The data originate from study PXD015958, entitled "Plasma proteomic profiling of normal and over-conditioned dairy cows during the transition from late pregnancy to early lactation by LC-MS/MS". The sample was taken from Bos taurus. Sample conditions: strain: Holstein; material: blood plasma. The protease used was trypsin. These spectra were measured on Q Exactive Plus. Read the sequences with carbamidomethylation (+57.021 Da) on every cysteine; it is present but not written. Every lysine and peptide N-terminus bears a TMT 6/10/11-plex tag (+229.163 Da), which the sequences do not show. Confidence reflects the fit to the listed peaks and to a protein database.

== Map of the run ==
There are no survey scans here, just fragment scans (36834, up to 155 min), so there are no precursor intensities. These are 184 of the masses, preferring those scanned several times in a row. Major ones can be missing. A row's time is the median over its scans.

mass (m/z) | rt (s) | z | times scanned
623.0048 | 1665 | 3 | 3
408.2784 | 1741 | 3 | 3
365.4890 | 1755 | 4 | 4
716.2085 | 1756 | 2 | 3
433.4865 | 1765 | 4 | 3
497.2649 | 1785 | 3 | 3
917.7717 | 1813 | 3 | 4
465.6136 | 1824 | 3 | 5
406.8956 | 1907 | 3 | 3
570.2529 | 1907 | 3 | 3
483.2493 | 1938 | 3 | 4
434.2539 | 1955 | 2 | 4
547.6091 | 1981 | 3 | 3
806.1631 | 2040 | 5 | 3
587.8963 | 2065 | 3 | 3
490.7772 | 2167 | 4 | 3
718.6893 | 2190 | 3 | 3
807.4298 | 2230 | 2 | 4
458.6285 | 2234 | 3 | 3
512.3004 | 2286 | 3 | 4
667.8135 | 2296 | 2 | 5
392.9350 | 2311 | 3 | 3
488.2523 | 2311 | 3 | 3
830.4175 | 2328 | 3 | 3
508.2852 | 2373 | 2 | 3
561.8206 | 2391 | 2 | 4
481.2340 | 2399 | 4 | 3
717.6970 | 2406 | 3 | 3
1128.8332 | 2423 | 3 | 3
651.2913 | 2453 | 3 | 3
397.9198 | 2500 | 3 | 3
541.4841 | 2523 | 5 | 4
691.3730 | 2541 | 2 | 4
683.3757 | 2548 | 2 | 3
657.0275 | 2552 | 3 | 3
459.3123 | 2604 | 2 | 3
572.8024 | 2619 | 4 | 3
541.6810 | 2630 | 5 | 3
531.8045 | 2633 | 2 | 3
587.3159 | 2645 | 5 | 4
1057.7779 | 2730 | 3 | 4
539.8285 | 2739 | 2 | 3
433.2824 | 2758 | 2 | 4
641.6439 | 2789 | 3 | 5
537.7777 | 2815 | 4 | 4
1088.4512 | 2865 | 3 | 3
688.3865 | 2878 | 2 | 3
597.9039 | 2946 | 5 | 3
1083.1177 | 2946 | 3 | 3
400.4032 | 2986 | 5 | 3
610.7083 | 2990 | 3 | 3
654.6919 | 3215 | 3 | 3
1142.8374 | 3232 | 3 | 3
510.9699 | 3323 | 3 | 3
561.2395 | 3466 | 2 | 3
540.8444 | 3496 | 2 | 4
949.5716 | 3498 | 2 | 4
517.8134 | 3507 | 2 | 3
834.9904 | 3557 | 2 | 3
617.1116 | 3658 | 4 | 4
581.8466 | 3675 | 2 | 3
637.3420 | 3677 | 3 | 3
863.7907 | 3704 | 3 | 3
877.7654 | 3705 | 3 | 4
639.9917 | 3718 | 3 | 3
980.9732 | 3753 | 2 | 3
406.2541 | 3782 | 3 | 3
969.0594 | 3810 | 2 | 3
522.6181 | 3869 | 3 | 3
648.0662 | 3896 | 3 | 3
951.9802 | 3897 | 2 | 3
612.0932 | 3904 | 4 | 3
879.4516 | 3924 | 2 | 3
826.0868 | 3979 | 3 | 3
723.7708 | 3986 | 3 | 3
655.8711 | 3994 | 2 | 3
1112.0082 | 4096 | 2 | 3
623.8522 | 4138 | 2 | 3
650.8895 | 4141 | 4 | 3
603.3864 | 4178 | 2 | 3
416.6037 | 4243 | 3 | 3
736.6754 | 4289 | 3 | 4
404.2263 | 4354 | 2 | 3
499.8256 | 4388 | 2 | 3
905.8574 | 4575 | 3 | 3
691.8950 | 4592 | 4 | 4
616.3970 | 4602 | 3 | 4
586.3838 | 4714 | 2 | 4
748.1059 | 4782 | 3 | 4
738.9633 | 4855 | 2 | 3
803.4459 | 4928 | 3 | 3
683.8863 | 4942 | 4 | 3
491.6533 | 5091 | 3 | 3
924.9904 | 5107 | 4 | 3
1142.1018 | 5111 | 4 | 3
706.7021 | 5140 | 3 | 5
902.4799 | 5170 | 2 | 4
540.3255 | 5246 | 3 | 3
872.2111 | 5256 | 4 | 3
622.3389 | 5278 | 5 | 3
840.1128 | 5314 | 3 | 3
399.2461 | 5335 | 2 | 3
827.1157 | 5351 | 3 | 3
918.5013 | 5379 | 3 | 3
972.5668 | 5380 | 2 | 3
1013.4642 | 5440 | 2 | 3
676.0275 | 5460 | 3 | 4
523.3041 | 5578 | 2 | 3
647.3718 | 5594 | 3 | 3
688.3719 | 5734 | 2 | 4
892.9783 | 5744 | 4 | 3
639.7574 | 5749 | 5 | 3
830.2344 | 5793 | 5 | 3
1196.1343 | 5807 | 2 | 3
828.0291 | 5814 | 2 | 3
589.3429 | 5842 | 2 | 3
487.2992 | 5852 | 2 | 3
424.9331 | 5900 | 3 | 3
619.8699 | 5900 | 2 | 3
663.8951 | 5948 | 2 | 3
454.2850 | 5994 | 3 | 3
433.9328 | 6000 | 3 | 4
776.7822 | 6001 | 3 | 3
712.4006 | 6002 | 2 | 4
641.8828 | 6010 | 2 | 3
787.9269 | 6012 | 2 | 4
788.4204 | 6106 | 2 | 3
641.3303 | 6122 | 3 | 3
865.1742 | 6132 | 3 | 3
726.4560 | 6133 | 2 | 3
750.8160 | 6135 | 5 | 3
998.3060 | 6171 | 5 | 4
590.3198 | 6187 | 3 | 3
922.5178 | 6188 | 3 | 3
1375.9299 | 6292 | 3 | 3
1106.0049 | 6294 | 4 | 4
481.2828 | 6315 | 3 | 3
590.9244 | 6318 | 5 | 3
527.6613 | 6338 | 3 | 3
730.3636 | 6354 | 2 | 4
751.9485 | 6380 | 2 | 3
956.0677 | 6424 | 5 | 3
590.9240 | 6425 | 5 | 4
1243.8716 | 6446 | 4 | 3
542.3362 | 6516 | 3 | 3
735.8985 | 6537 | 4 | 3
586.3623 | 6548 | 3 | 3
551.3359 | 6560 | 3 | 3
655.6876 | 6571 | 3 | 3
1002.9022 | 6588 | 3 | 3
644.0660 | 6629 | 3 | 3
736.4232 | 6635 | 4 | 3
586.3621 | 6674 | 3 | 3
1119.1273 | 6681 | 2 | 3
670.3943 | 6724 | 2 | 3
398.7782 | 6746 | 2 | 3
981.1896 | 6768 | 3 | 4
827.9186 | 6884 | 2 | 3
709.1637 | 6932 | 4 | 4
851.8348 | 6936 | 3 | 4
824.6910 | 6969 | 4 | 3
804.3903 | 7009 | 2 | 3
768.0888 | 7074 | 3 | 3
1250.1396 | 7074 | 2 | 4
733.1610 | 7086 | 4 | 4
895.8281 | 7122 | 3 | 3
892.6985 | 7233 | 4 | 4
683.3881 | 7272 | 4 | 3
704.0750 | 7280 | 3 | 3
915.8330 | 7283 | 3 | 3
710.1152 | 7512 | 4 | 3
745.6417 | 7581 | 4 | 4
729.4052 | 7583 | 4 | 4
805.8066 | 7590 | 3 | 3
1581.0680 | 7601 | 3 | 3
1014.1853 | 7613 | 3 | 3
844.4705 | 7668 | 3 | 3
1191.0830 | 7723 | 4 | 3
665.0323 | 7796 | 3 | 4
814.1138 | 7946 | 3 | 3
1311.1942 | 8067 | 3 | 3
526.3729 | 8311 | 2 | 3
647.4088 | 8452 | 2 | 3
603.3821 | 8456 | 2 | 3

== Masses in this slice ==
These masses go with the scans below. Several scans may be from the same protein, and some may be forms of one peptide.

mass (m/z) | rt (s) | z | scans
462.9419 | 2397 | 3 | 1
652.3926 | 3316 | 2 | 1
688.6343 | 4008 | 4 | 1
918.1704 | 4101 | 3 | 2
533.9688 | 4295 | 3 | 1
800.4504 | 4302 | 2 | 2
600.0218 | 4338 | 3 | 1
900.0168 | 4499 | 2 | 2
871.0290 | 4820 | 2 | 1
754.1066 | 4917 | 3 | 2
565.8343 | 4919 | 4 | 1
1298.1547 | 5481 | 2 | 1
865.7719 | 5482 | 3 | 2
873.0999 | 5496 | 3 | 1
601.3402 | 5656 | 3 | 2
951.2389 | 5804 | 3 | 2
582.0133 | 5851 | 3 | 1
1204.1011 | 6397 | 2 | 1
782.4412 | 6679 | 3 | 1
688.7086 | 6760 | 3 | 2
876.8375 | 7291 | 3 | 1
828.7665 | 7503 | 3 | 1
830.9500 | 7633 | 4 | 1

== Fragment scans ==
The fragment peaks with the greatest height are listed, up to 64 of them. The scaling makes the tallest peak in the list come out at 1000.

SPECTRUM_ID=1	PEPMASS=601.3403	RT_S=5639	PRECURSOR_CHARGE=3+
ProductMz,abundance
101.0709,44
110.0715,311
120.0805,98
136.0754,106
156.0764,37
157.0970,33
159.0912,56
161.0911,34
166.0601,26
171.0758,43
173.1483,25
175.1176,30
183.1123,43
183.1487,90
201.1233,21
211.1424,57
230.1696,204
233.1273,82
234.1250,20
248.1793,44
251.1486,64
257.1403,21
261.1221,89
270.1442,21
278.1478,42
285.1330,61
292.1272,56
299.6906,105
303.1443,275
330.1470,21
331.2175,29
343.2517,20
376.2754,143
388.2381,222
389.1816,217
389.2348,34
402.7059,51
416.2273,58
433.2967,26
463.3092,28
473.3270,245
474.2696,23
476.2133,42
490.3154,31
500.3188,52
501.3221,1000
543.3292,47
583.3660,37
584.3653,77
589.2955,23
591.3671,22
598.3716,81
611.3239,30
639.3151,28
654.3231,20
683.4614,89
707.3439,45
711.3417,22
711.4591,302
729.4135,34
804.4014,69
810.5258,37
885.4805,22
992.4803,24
Marked peaks: 303.1443 is y2 +HF, 416.2273 is y3 +I, 707.3439 is y5 +YQ, 804.4014 is y6 +P, 402.7059 is y6++, 992.4803 is y8 +TS, 331.2175 is b1 +T, 388.2381 is b2 +G, 501.3221 is b3 +I, 598.3716 is b4 +P, 711.4591 is b5 +I, 810.5258 is b6 +V, 285.1330 is y2-H2O, 473.3270 is a3, 683.4614 is a5, 183.1123 is int. VT-H2O, 183.1487 is int. IP-CO, 201.1233 is int. VT, 211.1424 is int. IP, 233.1273 is int. PY-CO, 251.1486 is int. IH, 261.1221 is int. PY, 292.1272 is int. YQ, 389.1816 is int. PYQ, 476.2133 is int. SPYQ, 101.0709 is Q immonium, 110.0715 is H immonium, 120.0805 is F immonium, 136.0754 is Y immonium, 230.1696 is cleaved tag
Suggested sequence: TGIPIVTSPYQIHF (prob. 0.99)

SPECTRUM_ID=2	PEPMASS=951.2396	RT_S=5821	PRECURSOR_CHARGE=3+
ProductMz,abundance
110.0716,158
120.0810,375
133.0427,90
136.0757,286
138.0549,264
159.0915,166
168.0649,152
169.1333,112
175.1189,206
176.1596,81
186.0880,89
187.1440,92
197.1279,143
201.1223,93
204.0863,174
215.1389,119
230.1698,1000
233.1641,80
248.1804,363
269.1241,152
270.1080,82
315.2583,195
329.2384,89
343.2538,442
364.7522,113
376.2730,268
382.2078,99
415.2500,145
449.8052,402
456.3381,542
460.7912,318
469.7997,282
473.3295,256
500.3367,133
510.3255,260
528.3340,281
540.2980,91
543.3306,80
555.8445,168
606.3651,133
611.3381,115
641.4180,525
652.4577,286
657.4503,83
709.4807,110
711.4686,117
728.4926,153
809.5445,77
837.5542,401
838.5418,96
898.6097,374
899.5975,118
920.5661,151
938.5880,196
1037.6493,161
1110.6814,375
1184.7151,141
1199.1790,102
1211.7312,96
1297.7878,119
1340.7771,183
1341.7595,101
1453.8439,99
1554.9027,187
Marked peaks: 175.1189 is y1 +R, 728.4926 is y4 +PVK, 364.7522 is y4++, 898.6097 is y6 +GI, 449.8052 is y6++, 1110.6814 is y8 +PD, 555.8445 is y8++, 1211.7312 is y9 +T, 606.3651 is y9++, 1340.7771 is y10 +E, 1453.8439 is y11 +I, 1554.9027 is y12 +T, 343.2538 is b1 +L, 456.3381 is b2 +L, 652.4577 is b4 +PV, 709.4807 is b5 +G, 938.5880 is b7 +QT, 1037.6493 is b8 +V, 1184.7151 is b9 +F, 711.4686 is y4-NH3, 920.5661 is b7-H2O, 315.2583 is a1, 169.1333 is int. PV-CO, 186.0880 is int. GQ, 187.1440 is int. IT-CO, 197.1279 is int. PV, 201.1223 is int. TV, 215.1389 is int. IT, 270.1080 is int. PDG, 382.2078 is int. PVGQ, 120.0810 is F immonium, 230.1698 is cleaved tag
Suggested sequence: LLPVGQTVFITIETPDGIPVKR (prob. 0.99)

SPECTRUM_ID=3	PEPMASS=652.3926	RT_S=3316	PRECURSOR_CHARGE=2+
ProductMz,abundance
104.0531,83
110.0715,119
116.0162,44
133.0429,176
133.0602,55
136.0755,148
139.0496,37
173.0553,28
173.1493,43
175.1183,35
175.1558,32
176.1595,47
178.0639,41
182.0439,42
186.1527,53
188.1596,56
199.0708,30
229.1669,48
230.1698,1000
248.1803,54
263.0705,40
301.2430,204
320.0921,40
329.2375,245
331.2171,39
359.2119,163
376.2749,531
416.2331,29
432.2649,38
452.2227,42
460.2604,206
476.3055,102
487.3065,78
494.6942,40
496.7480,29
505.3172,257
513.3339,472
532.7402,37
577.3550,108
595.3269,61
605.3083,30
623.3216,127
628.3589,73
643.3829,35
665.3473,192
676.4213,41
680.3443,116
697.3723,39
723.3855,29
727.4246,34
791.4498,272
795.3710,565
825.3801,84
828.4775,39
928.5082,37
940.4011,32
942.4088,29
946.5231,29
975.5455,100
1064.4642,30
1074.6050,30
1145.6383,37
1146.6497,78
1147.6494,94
Marked peaks: 376.2749 is y1 +K, 513.3339 is y2 +H, 628.3589 is y3 +D, 727.4246 is y4 +V, 828.4775 is y5 +T, 975.5455 is y6 +F, 329.2375 is b1 +V, 476.3055 is b2 +F, 577.3550 is b3 +T, 676.4213 is b4 +V, 791.4498 is b5 +D, 928.5082 is b6 +H, 301.2430 is a1, 643.3829 is prec-H2O++, 110.0715 is H immonium, 230.1698 is cleaved tag
Suggested sequence: VFTVDHK (prob. 0.99)

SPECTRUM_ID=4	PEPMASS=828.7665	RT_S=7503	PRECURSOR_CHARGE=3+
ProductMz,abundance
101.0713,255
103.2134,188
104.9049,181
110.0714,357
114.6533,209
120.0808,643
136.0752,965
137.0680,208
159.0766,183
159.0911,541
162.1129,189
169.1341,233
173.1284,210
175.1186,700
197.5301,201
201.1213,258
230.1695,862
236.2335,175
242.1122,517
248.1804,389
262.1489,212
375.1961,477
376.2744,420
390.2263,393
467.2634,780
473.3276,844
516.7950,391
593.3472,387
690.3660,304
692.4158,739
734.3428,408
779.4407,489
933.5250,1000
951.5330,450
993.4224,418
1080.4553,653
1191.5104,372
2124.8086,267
Marked peaks: 175.1186 is y1 +R, 375.1961 is y3 +AE, 734.3428 is y6 +MVE, 993.4224 is y9 +GSD, 1080.4553 is y10 +S, 593.3472 is b3 +SIY, 692.4158 is b4 +V, 779.4407 is b5 +S, 951.5330 is b7 +AT, 1191.5104 is y11-NH3, 933.5250 is b7-H2O, 159.0766 is int. SA, 173.1284 is int. TV-CO, 201.1213 is int. TV, 101.0713 is Q immonium, 136.0752 is Y immonium, 230.1695 is cleaved tag
Suggested sequence: SIYVSATVILQSGSDMVEAER (prob. 0.90)

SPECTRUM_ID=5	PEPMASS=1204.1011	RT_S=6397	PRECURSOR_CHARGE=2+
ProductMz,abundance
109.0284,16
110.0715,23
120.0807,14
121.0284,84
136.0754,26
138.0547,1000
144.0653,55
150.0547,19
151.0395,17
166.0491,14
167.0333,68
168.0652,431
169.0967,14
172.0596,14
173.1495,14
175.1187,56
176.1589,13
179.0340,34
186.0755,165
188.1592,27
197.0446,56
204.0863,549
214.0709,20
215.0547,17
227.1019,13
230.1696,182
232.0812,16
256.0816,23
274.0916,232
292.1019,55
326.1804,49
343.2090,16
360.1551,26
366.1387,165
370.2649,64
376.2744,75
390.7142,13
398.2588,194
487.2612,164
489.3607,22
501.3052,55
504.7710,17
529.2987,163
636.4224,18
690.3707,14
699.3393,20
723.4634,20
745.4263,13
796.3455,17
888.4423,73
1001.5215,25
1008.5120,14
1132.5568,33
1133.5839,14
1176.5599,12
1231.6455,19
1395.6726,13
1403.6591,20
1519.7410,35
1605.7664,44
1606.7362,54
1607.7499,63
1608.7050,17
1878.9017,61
Marked peaks: 175.1187 is y1 +R, 343.2090 is y3 +PA, 487.2612 is y5 +GS, 699.3393 is y7 +PD, 1176.5599 is y11, 1519.7410 is y14 +LMV, 1878.9017 is y17 +PFD, 398.2588 is b2 +PA, 529.2987 is b3 +M, 888.4423 is b6 +PFD, 1001.5215 is b7 +L, 1132.5568 is b8 +M, 1231.6455 is b9 +V, 326.1804 is y3-NH3, 796.3455 is y8-NH3, 370.2649 is a2, 501.3052 is a3, 360.1551 is int. PFD, 120.0807 is F immonium, 136.0754 is Y immonium, 230.1696 is cleaved tag
Suggested sequence: PAMPFDLMVYVTNPDGSPAR (prob. 0.99)

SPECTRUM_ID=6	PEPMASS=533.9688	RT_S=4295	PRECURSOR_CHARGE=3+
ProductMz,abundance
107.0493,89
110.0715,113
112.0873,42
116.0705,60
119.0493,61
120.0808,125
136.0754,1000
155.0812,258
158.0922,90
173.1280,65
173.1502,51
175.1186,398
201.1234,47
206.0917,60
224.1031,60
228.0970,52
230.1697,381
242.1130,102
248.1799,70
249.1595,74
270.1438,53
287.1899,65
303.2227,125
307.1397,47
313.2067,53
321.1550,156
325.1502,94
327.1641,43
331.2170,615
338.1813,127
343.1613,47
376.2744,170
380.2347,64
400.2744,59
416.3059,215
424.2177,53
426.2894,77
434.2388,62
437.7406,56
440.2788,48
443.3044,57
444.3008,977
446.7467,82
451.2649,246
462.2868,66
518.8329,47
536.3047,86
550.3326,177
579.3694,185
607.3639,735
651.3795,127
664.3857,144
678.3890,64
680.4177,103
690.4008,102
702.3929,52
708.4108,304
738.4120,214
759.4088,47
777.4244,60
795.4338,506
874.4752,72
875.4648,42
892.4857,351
Marked peaks: 175.1186 is y1 +R, 338.1813 is y2 +Y, 451.2649 is y3 +L, 550.3326 is y4 +V, 651.3795 is y5 +T, 738.4120 is y6 +S, 795.4338 is y7 +G, 892.4857 is y8 +P, 446.7467 is y8++, 331.2170 is b1 +T, 444.3008 is b2 +I, 607.3639 is b3 +Y, 708.4108 is b4 +T, 158.0922 is y1-NH3, 321.1550 is y2-NH3, 434.2388 is y3-NH3, 777.4244 is y7-H2O, 874.4752 is y8-H2O, 875.4648 is y8-NH3, 437.7406 is y8-H2O++, 426.2894 is b2-H2O, 690.4008 is b4-H2O, 303.2227 is a1, 416.3059 is a2, 579.3694 is a3, 680.4177 is a4, 155.0812 is int. PG, 173.1280 is int. TV-CO, 201.1234 is int. TV, 224.1031 is int. PGS-H2O, 242.1130 is int. PGS, 343.1613 is int. TPGS, 112.0873 is R-NH3 immonium, 136.0754 is Y immonium, 230.1697 is cleaved tag
Suggested sequence: TIYTPGSTVLYR (prob. 0.99)

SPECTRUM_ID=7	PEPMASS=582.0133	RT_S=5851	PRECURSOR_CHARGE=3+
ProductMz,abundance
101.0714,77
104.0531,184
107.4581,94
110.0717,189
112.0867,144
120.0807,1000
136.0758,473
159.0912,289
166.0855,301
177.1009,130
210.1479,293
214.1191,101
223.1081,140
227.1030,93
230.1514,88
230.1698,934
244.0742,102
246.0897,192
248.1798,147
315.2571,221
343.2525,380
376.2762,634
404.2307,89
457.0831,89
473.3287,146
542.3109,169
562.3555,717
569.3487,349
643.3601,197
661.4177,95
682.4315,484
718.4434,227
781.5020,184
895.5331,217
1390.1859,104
Marked peaks: 376.2762 is y1 +K, 562.3555 is y2 +W, 661.4177 is y3 +V, 718.4434 is y4 +G, 343.2525 is b1 +I, 569.3487 is b3 +PE, 682.4315 is b4 +L, 781.5020 is b5 +V, 895.5331 is b6 +N, 315.2571 is a1, 214.1191 is int. VN, 227.1030 is int. PE, 246.0897 is int. NM, 104.0531 is M immonium, 159.0912 is W immonium, 230.1698 is cleaved tag
Suggested sequence: IPELVNMGVWK (prob. 0.99)

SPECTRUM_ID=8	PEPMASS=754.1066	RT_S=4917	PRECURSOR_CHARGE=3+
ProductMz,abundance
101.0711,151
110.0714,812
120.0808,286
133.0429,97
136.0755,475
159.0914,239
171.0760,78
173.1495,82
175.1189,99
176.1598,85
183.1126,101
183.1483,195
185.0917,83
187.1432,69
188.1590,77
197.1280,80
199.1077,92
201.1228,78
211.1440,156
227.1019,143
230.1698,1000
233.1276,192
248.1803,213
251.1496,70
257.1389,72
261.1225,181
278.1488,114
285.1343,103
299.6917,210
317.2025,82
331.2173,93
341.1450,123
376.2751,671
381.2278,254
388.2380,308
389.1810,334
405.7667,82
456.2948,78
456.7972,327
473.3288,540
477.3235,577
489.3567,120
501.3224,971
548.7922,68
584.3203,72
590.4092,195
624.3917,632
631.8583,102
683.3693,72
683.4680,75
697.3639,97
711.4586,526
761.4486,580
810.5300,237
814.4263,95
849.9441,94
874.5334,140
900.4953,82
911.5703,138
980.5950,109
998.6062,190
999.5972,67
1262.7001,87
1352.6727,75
Compared with scan 1, this peptide measures about 458.30 Da heavier. Shared peaks include scan 1's b1, b2, b3, b5 and b6. Shifted by that mass, divided by the ion's charge: scan 1's y2 to 761.4486 (y4 here), y3 to 874.5334 (y5 here), y6 to 1262.7001 (y8 here), y6++ to 631.8583 (y8++ here).
Marked peaks: 376.2751 is y1 +K, 477.3235 is y2 +T, 624.3917 is y3 +F, 761.4486 is y4 +H, 381.2278 is y4++, 874.5334 is y5 +I, 1262.7001 is y8 +PYQ, 631.8583 is y8++, 331.2173 is b1 +T, 388.2380 is b2 +G, 501.3224 is b3 +I, 711.4586 is b5 +PI, 810.5300 is b6 +V, 911.5703 is b7 +T, 998.6062 is b8 +S, 980.5950 is b8-H2O, 473.3288 is a3, 683.4680 is a5, 183.1126 is int. VT-H2O, 183.1483 is int. IP-CO, 185.0917 is int. SP, 201.1228 is int. VT, 211.1440 is int. IP, 233.1276 is int. PY-CO, 251.1496 is int. IH, 257.1389 is int. HF-CO, 261.1225 is int. PY, 285.1343 is int. HF, 389.1810 is int. PYQ, 101.0711 is Q immonium, 110.0714 is H immonium, 120.0808 is F immonium, 136.0755 is Y immonium, 230.1698 is cleaved tag
Suggested sequence: TGIPIVTSPYQIHFTK (prob. 0.99)

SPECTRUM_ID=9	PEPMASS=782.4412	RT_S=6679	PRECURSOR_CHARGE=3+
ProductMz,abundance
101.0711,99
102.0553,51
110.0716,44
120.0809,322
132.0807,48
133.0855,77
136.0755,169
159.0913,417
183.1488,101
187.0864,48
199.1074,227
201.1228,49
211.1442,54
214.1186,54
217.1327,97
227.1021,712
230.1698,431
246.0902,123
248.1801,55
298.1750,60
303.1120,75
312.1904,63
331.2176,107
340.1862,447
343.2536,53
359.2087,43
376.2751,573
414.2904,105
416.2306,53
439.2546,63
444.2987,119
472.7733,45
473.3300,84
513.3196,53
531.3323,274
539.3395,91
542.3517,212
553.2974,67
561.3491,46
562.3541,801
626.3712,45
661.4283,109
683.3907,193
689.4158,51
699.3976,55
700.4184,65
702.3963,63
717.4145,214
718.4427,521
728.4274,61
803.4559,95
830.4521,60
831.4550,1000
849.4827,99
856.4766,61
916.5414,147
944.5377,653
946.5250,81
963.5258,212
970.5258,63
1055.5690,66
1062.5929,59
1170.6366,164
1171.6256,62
Compared with scan 7, this peptide measures about 601.28 Da heavier. Shared peaks include scan 7's y1, y2, y3 and y4. Moved by the same mass: scan 7's b1 to 944.5377 (b6 here), b3 to 1170.6366 (b8 here).
Marked peaks: 376.2751 is y1 +K, 562.3541 is y2 +W, 661.4283 is y3 +V, 718.4427 is y4 +G, 849.4827 is y5 +M, 963.5258 is y6 +N, 1062.5929 is y7 +V, 331.2176 is b1 +T, 444.2987 is b2 +L, 531.3323 is b3 +S, 717.4145 is b4 +W, 831.4550 is b5 +N, 944.5377 is b6 +I, 1170.6366 is b8 +PE, 513.3196 is b3-H2O, 699.3976 is b4-H2O, 689.4158 is a4, 803.4559 is a5, 916.5414 is a6, 183.1488 is int. IP-CO, 199.1074 is int. PE-CO, 201.1228 is int. LS, 211.1442 is int. IP, 214.1186 is int. VN, 227.1021 is int. PE, 246.0902 is int. NM, 303.1120 is int. NMG, 340.1862 is int. IPE, 439.2546 is int. PELV, 553.2974 is int. PELVN, 102.0553 is E immonium, 159.0913 is W immonium, 230.1698 is cleaved tag
Suggested sequence: TLSWNIPELVNMGVWK (prob. 0.99)

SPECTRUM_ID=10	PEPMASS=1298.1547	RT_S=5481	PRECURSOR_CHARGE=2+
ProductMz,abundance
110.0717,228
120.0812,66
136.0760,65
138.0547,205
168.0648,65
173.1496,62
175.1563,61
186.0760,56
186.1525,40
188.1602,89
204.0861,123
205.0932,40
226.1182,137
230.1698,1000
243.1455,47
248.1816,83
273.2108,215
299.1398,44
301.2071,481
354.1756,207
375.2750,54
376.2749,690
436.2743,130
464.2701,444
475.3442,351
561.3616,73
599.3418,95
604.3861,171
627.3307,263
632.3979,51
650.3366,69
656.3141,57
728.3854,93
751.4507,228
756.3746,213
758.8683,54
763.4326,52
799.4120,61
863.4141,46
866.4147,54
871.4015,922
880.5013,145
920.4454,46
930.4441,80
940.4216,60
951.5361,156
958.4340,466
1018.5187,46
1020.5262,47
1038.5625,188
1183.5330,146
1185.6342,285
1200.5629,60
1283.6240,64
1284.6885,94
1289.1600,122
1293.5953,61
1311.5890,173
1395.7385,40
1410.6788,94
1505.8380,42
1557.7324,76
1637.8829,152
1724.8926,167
Marked peaks: 376.2749 is y1 +K, 475.3442 is y2 +V, 604.3861 is y3 +E, 751.4507 is y4 +F, 880.5013 is y5 +E, 951.5361 is y6 +A, 1038.5625 is y7 +S, 1185.6342 is y8 +F, 1284.6885 is y9 +V, 1637.8829 is y12 +PQQ, 1724.8926 is y13 +S, 301.2071 is b1 +A, 464.2701 is b2 +Y, 627.3307 is b3 +Y, 756.3746 is b4 +E, 871.4015 is b5 +D, 958.4340 is b6 +S, 1183.5330 is b8 +PQ, 1311.5890 is b9 +Q, 1410.6788 is b10 +V, 1557.7324 is b11 +F, 1395.7385 is y10-NH3, 940.4216 is b6-H2O, 1293.5953 is b9-H2O, 273.2108 is a1, 436.2743 is a2, 599.3418 is a3, 930.4441 is a6, 1289.1600 is prec-H2O++, 226.1182 is int. PQ, 354.1756 is int. PQQ, 120.0812 is F immonium, 136.0760 is Y immonium, 230.1698 is cleaved tag
Suggested sequence: AYYEDSPQQVFSAEFEVK (prob. 0.99)

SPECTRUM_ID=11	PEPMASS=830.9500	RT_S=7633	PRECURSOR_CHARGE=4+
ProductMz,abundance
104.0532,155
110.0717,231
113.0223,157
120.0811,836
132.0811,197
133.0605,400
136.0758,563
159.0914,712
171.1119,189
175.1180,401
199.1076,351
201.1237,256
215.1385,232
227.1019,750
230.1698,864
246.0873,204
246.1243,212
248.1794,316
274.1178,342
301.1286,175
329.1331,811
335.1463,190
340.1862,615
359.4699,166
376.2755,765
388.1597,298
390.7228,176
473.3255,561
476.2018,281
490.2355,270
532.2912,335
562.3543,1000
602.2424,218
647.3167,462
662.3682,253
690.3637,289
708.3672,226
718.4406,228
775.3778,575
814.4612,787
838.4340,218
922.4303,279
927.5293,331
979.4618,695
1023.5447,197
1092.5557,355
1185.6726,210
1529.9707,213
Against scan 9, the neutral mass is about 975.47 Da heavier. The peaks in common include that scan's y1, y2 and y4.
Marked peaks: 376.2755 is y1 +K, 562.3543 is y2 +W, 718.4406 is y4 +GV, 532.2912 is b3 +SSQ, 647.3167 is b4 +N[Deamidated], 775.3778 is b5 +Q, 922.4303 is b6 +F, 979.4618 is b7 +G, 1092.5557 is b8 +I, 340.1862 is int. IPE, 388.1597 is int. SWN, 104.0532 is M immonium, 120.0811 is F immonium, 159.0914 is W immonium, 230.1698 is cleaved tag
Suggested sequence: SSQN[Deamidated]QFGILTLSWNIPELVNMGVWK (prob. 0.90)

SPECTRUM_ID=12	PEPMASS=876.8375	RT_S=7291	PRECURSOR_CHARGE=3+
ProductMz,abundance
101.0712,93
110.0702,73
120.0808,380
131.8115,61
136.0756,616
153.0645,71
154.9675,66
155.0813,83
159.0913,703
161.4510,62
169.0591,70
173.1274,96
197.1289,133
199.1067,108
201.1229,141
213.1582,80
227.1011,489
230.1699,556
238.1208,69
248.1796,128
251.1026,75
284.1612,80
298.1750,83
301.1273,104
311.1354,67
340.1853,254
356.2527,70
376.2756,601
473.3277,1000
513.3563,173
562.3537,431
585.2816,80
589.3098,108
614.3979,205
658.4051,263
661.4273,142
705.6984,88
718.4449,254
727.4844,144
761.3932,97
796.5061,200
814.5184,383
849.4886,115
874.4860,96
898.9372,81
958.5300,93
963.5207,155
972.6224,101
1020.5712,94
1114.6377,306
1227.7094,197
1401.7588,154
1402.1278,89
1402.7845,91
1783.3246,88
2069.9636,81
Against scan 9, the neutral mass is about 283.19 Da heavier. The peaks in common include scan 9's y1, y2, y3, y4, y5 and y6. Moved by the same mass: scan 9's b1 to 614.3979 (b4 here), b2 to 727.4844 (b5 here), b3 to 814.5184 (b6 here), b5 to 1114.6377 (b8 here), b6 to 1227.7094 (b9 here).
Marked peaks: 376.2756 is y1 +K, 562.3537 is y2 +W, 661.4273 is y3 +V, 718.4449 is y4 +G, 849.4886 is y5 +M, 963.5207 is y6 +N, 1401.7588 is y10, 513.3563 is b3 +GIL, 614.3979 is b4 +T, 727.4844 is b5 +L, 814.5184 is b6 +S, 1114.6377 is b8 +WN, 1227.7094 is b9 +I, 796.5061 is b6-H2O, 340.1853 is int. IPE, 159.0913 is W immonium, 230.1699 is cleaved tag
Suggested sequence: GILTLSWNIPELVNMGVWK (prob. 0.99)

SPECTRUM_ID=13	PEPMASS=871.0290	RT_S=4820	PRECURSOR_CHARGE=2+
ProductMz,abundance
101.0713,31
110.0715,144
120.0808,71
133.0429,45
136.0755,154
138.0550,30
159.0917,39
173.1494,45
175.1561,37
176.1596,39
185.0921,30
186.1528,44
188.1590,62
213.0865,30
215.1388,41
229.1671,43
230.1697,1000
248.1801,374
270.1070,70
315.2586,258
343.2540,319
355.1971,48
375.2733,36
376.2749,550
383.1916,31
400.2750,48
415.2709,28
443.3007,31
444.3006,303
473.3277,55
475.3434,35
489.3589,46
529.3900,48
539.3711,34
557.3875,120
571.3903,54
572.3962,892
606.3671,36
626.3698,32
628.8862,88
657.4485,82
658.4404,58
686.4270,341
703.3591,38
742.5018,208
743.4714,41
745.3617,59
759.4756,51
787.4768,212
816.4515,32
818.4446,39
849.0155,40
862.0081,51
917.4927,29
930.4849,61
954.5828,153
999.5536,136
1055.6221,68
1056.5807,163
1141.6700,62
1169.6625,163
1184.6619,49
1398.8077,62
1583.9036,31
Marked peaks: 376.2749 is y1 +K, 475.3434 is y2 +V, 572.3962 is y3 +P, 742.5018 is y5 +GI, 954.5828 is y7 +PD, 1055.6221 is y8 +T, 1184.6619 is y9 +E, 1398.8077 is y11 +TI, 343.2540 is b1 +I, 444.3006 is b2 +T, 557.3875 is b3 +I, 686.4270 is b4 +E, 787.4768 is b5 +T, 999.5536 is b7 +PD, 1056.5807 is b8 +G, 1169.6625 is b9 +I, 539.3711 is b3-H2O, 315.2586 is a1, 529.3900 is a3, 759.4756 is a5, 1141.6700 is a9, 185.0921 is int. PD-CO, 213.0865 is int. PD, 215.1388 is int. TI, 270.1070 is int. PDG, 383.1916 is int. PDGI, 230.1697 is cleaved tag
Suggested sequence: ITIETPDGIPVK (prob. 0.99)

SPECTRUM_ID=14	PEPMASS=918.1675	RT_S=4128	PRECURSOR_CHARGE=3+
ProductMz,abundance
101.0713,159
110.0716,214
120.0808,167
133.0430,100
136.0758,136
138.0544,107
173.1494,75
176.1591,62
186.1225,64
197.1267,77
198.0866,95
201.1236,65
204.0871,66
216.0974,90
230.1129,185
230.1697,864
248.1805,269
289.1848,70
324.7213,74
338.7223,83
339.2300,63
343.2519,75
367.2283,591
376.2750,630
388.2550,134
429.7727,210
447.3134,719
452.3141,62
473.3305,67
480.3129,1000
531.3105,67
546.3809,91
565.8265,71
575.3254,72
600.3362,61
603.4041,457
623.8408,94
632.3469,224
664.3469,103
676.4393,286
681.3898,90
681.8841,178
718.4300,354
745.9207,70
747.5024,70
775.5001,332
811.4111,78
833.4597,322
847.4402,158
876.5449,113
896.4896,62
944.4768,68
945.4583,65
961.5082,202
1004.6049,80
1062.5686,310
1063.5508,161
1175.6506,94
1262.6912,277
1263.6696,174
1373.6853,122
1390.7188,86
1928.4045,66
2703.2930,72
Marked peaks: 376.2750 is y1 +K, 447.3134 is y2 +A, 546.3809 is y3 +V, 603.4041 is y4 +G, 718.4300 is y5 +D, 833.4597 is y6 +D, 961.5082 is y7 +Q, 1062.5686 is y8 +T, 1175.6506 is y9 +L, 1262.6912 is y10 +S, 1390.7188 is y11 +Q, 367.2283 is b1 +H, 480.3129 is b2 +I, 289.1848 is b3++ +P, 676.4393 is b4 +V, 338.7223 is b4++, 775.5001 is b5 +V, 388.2550 is b5++, 876.5449 is b6 +T, 1004.6049 is b7 +Q, 531.3105 is b8++ +G, 1263.6696 is b10 +SN[Deamidated], 632.3469 is b10++, 681.8841 is b11++ +V, 745.9207 is b12++ +Q, 896.4896 is b15++ +SLT, 944.4768 is y7-NH3, 1373.6853 is y11-NH3, 429.7727 is b6-H2O++, 565.8265 is b9-H2O++, 623.8408 is b10-NH3++, 339.2300 is a1, 452.3141 is a2, 747.5024 is a5, 197.1267 is int. PV, 198.0866 is int. QS-H2O, 201.1236 is int. VT, 216.0974 is int. QS, 230.1129 is int. TQ, 101.0713 is Q immonium, 110.0716 is H immonium, 230.1697 is cleaved tag
Suggested sequence: HIPVVTQGSN[Deamidated]VQSLTQDDGVAK (prob. 0.70)

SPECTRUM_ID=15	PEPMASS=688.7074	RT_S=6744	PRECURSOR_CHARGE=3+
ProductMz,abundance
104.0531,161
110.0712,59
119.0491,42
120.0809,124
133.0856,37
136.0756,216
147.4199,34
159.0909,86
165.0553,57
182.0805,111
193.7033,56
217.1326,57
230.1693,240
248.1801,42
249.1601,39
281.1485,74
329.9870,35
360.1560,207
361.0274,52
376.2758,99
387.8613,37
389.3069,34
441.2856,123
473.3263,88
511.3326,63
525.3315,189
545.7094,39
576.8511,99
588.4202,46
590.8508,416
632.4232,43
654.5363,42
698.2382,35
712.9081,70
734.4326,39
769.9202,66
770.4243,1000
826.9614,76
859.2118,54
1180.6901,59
Marked peaks: 182.0805 is y1 +Y, 281.1485 is y2 +V, 441.2856 is b3++ +FFK, 525.3315 is b5++ +PA, 1180.6901 is b6 +M, 590.8508 is b6++, 712.9081 is b8++ +PF, 770.4243 is b9++ +D, 826.9614 is b10++ +L, 360.1560 is int. PFD, 104.0531 is M immonium, 120.0809 is F immonium, 136.0756 is Y immonium, 230.1693 is cleaved tag
Suggested sequence: FFKPAMPFDLMVY (prob. 0.99)

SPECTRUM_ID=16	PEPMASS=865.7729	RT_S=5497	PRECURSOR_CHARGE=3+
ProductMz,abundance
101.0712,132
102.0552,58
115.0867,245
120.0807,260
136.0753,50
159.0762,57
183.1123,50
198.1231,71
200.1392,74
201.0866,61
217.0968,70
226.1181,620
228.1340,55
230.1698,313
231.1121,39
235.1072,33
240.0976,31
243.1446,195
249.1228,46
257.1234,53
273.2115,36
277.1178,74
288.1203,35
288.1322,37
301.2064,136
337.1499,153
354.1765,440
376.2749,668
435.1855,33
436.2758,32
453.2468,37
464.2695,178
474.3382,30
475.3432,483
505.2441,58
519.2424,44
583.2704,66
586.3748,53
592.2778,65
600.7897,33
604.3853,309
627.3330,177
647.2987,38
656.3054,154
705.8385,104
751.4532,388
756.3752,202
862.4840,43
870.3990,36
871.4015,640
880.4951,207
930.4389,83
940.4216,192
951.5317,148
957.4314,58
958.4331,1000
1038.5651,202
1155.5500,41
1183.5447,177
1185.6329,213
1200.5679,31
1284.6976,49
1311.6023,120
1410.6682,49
The same neutral mass as scan 10, in a different charge state and at about the same time. Recurring here: scan 10's y2, y3, y4, y5, y6, y7, y8 and y9.
Marked peaks: 376.2749 is y1 +K, 475.3432 is y2 +V, 604.3853 is y3 +E, 751.4532 is y4 +F, 880.4951 is y5 +E, 951.5317 is y6 +A, 1038.5651 is y7 +S, 1185.6329 is y8 +F, 1284.6976 is y9 +V, 301.2064 is b1 +A, 464.2695 is b2 +Y, 627.3330 is b3 +Y, 756.3752 is b4 +E, 871.4015 is b5 +D, 958.4331 is b6 +S, 1183.5447 is b8 +PQ, 1311.6023 is b9 +Q, 1410.6682 is b10 +V, 586.3748 is y3-H2O, 862.4840 is y5-H2O, 940.4216 is b6-H2O, 273.2115 is a1, 436.2758 is a2, 930.4389 is a6, 1155.5500 is a8, 159.0762 is int. SA, 198.1231 is int. PQ-CO, 200.1392 is int. QV-CO, 201.0866 is int. AE, 217.0968 is int. FS-H2O, 226.1181 is int. PQ, 228.1340 is int. QV, 235.1072 is int. FS, 249.1228 is int. EF-CO, 257.1234 is int. QQ, 277.1178 is int. EF, 288.1203 is int. SAE, 354.1765 is int. PQQ, 435.1855 is int. FSAE, 453.2468 is int. PQQV, 101.0712 is Q immonium, 102.0552 is E immonium, 120.0807 is F immonium, 136.0753 is Y immonium, 230.1698 is cleaved tag
Suggested sequence: AYYEDSPQQVFSAEFEVK (prob. 0.99)

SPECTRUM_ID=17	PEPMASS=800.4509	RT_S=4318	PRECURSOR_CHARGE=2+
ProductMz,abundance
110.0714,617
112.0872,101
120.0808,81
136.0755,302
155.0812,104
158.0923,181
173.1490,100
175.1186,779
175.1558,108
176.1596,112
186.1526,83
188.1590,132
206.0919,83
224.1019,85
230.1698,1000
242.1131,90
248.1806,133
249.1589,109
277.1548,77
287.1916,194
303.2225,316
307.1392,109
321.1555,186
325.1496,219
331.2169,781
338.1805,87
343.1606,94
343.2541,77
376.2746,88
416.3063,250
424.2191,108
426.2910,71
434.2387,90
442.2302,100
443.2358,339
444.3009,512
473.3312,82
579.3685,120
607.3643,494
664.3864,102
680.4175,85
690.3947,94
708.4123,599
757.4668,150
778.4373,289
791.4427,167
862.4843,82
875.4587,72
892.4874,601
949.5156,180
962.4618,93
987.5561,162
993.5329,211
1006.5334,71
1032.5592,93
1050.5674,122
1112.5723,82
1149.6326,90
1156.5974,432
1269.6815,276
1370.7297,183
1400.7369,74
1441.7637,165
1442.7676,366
Same neutral mass as scan 6, at another charge and at about the same time. Recurring here: that scan's b1, b2, b3, b4, y1, y2 and y8.
Marked peaks: 175.1186 is y1 +R, 338.1805 is y2 +Y, 892.4874 is y8, 993.5329 is y9 +T, 1156.5974 is y10 +Y, 1269.6815 is y11 +I, 331.2169 is b1 +T, 444.3009 is b2 +I, 607.3643 is b3 +Y, 708.4123 is b4 +T, 862.4843 is b6 +PG, 949.5156 is b7 +S, 1050.5674 is b8 +T, 1149.6326 is b9 +V, 158.0923 is y1-NH3, 321.1555 is y2-NH3, 434.2387 is y3-NH3, 875.4587 is y8-NH3, 426.2910 is b2-H2O, 690.3947 is b4-H2O, 1032.5592 is b8-H2O, 303.2225 is a1, 416.3063 is a2, 579.3685 is a3, 680.4175 is a4, 791.4427 is prec-H2O++, 155.0812 is int. PG, 224.1019 is int. PGS-H2O, 242.1131 is int. PGS, 249.1589 is int. IY-CO, 277.1548 is int. IY, 343.1606 is int. TPGS, 442.2302 is int. PGSTV, 112.0872 is R-NH3 immonium, 136.0755 is Y immonium, 230.1698 is cleaved tag
Suggested sequence: TIYTPGSTVLYR (prob. 0.99)

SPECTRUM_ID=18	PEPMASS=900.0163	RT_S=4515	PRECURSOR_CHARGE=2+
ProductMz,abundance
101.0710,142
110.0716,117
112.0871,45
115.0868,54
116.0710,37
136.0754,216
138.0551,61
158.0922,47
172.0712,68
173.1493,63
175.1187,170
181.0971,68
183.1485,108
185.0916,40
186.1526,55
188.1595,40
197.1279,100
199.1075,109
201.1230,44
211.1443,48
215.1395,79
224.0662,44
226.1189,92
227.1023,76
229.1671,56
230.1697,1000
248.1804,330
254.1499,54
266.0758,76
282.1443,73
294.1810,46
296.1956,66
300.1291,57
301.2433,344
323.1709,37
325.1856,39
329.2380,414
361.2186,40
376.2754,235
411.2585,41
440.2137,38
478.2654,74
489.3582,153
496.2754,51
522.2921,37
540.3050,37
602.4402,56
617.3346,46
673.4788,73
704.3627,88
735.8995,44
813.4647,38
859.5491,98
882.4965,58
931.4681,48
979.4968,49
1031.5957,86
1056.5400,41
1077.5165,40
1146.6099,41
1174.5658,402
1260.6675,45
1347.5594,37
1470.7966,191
Marked peaks: 376.2754 is y1 +K, 489.3582 is y2 +L, 602.4402 is y3 +I, 673.4788 is y4 +A, 859.5491 is y6 +GE, 1031.5957 is y8 +GN[Deamidated], 1146.6099 is y9 +D, 1260.6675 is y10 +N, 1470.7966 is y12 +PI, 735.8995 is y12++, 329.2380 is b1 +V, 979.4968 is b8-H2O, 301.2433 is a1, 325.1856 is int. PIN, 440.2137 is int. PIND, 230.1697 is cleaved tag
Suggested sequence: VPINDGN[Deamidated]GEAILK (prob. 0.95)

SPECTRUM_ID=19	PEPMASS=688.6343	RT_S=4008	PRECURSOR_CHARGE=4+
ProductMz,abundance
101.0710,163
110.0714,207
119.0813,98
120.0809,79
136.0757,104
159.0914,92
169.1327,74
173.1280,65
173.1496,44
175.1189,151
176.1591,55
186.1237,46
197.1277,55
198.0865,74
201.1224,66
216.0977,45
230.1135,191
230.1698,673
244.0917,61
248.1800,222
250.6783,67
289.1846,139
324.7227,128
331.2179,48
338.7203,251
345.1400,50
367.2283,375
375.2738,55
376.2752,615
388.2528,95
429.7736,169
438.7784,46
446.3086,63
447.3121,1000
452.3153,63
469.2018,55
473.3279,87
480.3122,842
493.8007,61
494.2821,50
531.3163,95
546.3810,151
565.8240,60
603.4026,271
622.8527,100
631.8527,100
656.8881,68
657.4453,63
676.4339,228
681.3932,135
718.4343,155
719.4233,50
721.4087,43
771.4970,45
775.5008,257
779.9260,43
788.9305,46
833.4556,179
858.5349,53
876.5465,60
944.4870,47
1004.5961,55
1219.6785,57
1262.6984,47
Marked peaks: 376.2752 is y1 +K, 447.3121 is y2 +A, 546.3810 is y3 +V, 603.4026 is y4 +G, 718.4343 is y5 +D, 833.4556 is y6 +D, 367.2283 is b1 +H, 480.3122 is b2 +I, 289.1846 is b3++ +P, 676.4339 is b4 +V, 338.7203 is b4++, 775.5008 is b5 +V, 388.2528 is b5++, 876.5465 is b6 +T, 438.7784 is b6++, 1004.5961 is b7 +Q, 531.3163 is b8++ +G, 1262.6984 is b10 +SN, 631.8527 is b10++, 681.3932 is b11++ +V, 788.9305 is b13++ +QS, 944.4870 is y7-NH3, 858.5349 is b6-H2O, 429.7736 is b6-H2O++, 493.8007 is b7-H2O++, 565.8240 is b9-H2O++, 622.8527 is b10-H2O++, 779.9260 is b13-H2O++, 452.3153 is a2, 169.1327 is int. PV-CO, 173.1280 is int. VT-CO, 197.1277 is int. PV, 198.0865 is int. QS-H2O, 201.1224 is int. VT, 216.0977 is int. QS, 230.1135 is int. TQ, 244.0917 is int. QD, 345.1400 is int. TQD, 101.0710 is Q immonium, 110.0714 is H immonium, 230.1698 is cleaved tag
Suggested sequence: HIPVVTQGSNVQSLTQDDGVAK (prob. 0.99)

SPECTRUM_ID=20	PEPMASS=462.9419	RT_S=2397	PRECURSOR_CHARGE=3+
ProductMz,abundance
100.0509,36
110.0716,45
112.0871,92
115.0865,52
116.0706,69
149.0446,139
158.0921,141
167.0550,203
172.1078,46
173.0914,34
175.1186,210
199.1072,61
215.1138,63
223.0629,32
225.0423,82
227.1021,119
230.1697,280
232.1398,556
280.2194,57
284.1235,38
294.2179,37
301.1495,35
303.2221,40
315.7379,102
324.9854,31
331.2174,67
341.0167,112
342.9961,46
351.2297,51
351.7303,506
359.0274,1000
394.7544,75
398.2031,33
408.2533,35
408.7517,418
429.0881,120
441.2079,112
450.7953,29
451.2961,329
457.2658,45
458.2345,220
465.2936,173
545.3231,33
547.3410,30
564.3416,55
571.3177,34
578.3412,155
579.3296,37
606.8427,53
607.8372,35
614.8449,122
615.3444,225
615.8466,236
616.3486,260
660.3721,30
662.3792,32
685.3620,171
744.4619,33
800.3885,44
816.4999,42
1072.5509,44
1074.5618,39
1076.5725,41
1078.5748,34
Marked peaks: 175.1186 is y1 +R, 232.1398 is y2 +G, 458.2345 is y4 +PE, 571.3177 is y5 +I, 685.3620 is y6 +N, 800.3885 is y7 +D, 294.2179 is b1++ +K, 351.7303 is b2++ +D, 816.4999 is b3 +N, 408.7517 is b3++, 465.2936 is b4++ +I, 578.3412 is b6++ +PE, 158.0921 is y1-NH3, 215.1138 is y2-NH3, 441.2079 is y4-NH3, 457.2658 is prec-NH3+++, 284.1235 is int. PEG, 112.0871 is R-NH3 immonium, 230.1697 is cleaved tag
Suggested sequence: KDNIPEGR (prob. 0.99)

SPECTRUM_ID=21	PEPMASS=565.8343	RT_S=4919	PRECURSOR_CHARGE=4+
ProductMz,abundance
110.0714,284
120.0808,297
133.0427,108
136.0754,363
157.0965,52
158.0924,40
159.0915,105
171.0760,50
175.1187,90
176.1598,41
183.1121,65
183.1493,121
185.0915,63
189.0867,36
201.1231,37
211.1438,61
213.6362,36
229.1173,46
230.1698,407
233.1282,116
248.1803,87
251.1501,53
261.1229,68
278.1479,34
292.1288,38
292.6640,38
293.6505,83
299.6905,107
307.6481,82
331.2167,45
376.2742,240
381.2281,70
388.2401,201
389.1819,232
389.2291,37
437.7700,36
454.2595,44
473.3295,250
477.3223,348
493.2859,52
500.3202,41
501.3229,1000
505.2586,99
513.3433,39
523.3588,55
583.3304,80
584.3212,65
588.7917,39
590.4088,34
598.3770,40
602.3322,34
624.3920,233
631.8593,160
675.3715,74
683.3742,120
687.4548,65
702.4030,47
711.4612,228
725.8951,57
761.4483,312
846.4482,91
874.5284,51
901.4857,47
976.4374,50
The same neutral mass as scan 8, at another charge and at about the same time. The peaks in common include that scan's b5, y1, y2, y3, y4, y4++, y5 and y8++.
Marked peaks: 376.2742 is y1 +K, 477.3223 is y2 +T, 624.3920 is y3 +F, 761.4483 is y4 +H, 381.2281 is y4++, 874.5284 is y5 +I, 437.7700 is y5++, 583.3304 is y7++ +YQ, 631.8593 is y8++ +P, 675.3715 is y9++ +S, 725.8951 is y10++ +T, 331.2167 is b1 +T, 388.2401 is b2 +G, 501.3229 is b3 +I, 598.3770 is b4 +P, 711.4612 is b5 +I, 493.2859 is y6-NH3++, 473.3295 is a3, 157.0965 is int. SP-CO, 171.0760 is int. TS-H2O, 183.1121 is int. VT-H2O, 183.1493 is int. IP-CO, 185.0915 is int. SP, 189.0867 is int. TS, 201.1231 is int. VT, 211.1438 is int. IP, 233.1282 is int. PY-CO, 251.1501 is int. IH, 261.1229 is int. PY, 292.1288 is int. YQ, 389.1819 is int. PYQ, 110.0714 is H immonium, 120.0808 is F immonium, 136.0754 is Y immonium, 230.1698 is cleaved tag
Suggested sequence: TGIPIVTSPYQIHFTK (prob. 0.99)

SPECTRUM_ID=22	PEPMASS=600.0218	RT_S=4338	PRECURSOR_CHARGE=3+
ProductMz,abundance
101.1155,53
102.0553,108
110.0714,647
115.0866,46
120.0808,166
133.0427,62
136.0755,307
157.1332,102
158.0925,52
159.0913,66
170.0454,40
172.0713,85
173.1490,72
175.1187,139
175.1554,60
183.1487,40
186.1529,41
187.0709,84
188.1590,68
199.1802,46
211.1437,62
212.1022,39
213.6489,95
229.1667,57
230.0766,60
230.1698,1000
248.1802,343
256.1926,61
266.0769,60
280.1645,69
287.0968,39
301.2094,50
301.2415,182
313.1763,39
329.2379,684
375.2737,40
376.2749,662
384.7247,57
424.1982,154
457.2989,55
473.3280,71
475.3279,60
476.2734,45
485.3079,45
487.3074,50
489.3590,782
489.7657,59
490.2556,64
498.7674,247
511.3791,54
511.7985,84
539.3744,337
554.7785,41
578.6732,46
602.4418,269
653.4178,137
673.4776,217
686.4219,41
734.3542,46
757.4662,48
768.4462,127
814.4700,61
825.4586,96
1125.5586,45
Against scan 18, this peptide measures about 0.97 Da lighter. Shared peaks include scan 18's b1, y1, y2, y3 and y4.
Marked peaks: 376.2749 is y1 +K, 489.3590 is y2 +L, 602.4418 is y3 +I, 673.4776 is y4 +A, 329.2379 is b1 +V, 539.3744 is b3 +PI, 653.4178 is b4 +N, 768.4462 is b5 +D, 825.4586 is b6 +G, 301.2415 is a1, 511.3791 is a3, 287.0968 is int. NDG, 102.0553 is E immonium, 230.1698 is cleaved tag
Suggested sequence: VPINDGNGEAILK (prob. 0.99)

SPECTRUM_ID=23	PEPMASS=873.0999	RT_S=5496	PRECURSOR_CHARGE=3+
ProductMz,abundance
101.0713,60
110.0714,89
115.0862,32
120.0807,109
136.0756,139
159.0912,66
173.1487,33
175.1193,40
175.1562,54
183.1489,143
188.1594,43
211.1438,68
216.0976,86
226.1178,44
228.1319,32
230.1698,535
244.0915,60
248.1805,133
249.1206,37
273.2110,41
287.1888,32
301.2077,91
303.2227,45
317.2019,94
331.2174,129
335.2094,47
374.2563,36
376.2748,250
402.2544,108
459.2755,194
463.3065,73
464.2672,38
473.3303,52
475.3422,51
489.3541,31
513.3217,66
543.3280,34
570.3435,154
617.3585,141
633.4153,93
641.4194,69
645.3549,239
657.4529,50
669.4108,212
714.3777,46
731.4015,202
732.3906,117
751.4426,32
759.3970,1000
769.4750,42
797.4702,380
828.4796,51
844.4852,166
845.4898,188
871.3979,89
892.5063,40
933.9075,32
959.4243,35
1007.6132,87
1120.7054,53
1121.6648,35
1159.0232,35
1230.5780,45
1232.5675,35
Marked peaks: 376.2748 is y1 +K, 475.3422 is y2 +V, 751.4426 is y4 +FE, 1159.0232 is y17++, 301.2077 is b1 +A, 464.2672 is b2 +Y, 871.3979 is b5 +YED, 273.2110 is a1, 101.0713 is Q immonium, 120.0807 is F immonium, 136.0756 is Y immonium, 230.1698 is cleaved tag
Suggested sequence: AYYEDSPQQVFSAEFEVK, carrying a sodium ion in place of a proton (+21.982 Da) at an undetermined site (prob. 0.30)

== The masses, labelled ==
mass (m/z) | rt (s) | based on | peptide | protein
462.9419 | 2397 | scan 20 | KDNIPEGR | C3
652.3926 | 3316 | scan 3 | VFTVDHK | C3
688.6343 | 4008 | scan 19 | HIPVVTQGSNVQSLTQDDGVAK | C3
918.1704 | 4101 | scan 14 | HIPVVTQGSN[Deamidated]VQSLTQDDGVAK (uncertain) | C3, if the peptide is right
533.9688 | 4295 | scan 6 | TIYTPGSTVLYR | C3
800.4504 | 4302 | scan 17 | TIYTPGSTVLYR | C3
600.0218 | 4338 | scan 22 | VPINDGNGEAILK | C3
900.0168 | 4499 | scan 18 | VPINDGN[Deamidated]GEAILK | C3
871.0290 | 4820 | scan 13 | ITIETPDGIPVK | C3
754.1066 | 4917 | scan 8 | TGIPIVTSPYQIHFTK | C3
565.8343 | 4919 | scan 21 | TGIPIVTSPYQIHFTK | C3
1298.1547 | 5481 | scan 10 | AYYEDSPQQVFSAEFEVK | C3
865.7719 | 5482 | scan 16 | AYYEDSPQQVFSAEFEVK | C3
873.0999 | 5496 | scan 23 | AYYEDSPQQVFSAEFEVK and a sodium ion in place of a proton (+21.982 Da), position not fixed by the fragments (only a guess) | C3, if the peptide is right
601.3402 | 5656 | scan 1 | TGIPIVTSPYQIHF | C3
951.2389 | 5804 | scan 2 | LLPVGQTVFITIETPDGIPVKR | C3
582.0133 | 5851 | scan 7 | IPELVNMGVWK | C3
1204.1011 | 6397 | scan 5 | PAMPFDLMVYVTNPDGSPAR | C3
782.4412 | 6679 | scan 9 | TLSWNIPELVNMGVWK | C3
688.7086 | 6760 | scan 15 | FFKPAMPFDLMVY | C3
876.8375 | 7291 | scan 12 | GILTLSWNIPELVNMGVWK | C3
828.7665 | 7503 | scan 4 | SIYVSATVILQSGSDMVEAER | C3
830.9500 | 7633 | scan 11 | SSQN[Deamidated]QFGILTLSWNIPELVNMGVWK | C3

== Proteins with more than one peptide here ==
- Scans 1, 2, 3, 4, 5, 6, 7, 8, 9, 10, 11, 12, 13, 15, 16, 17, 18, 19, 20, 21 and 22: 17 peptides of Complement C3 (C3, Q2UVX4). These scans cover residues 136-176, 180-204, 207-224, 290-302, 322-358, 362-406 and 426-433 of its 1661 residues. Scans 14 and 23 may belong here too.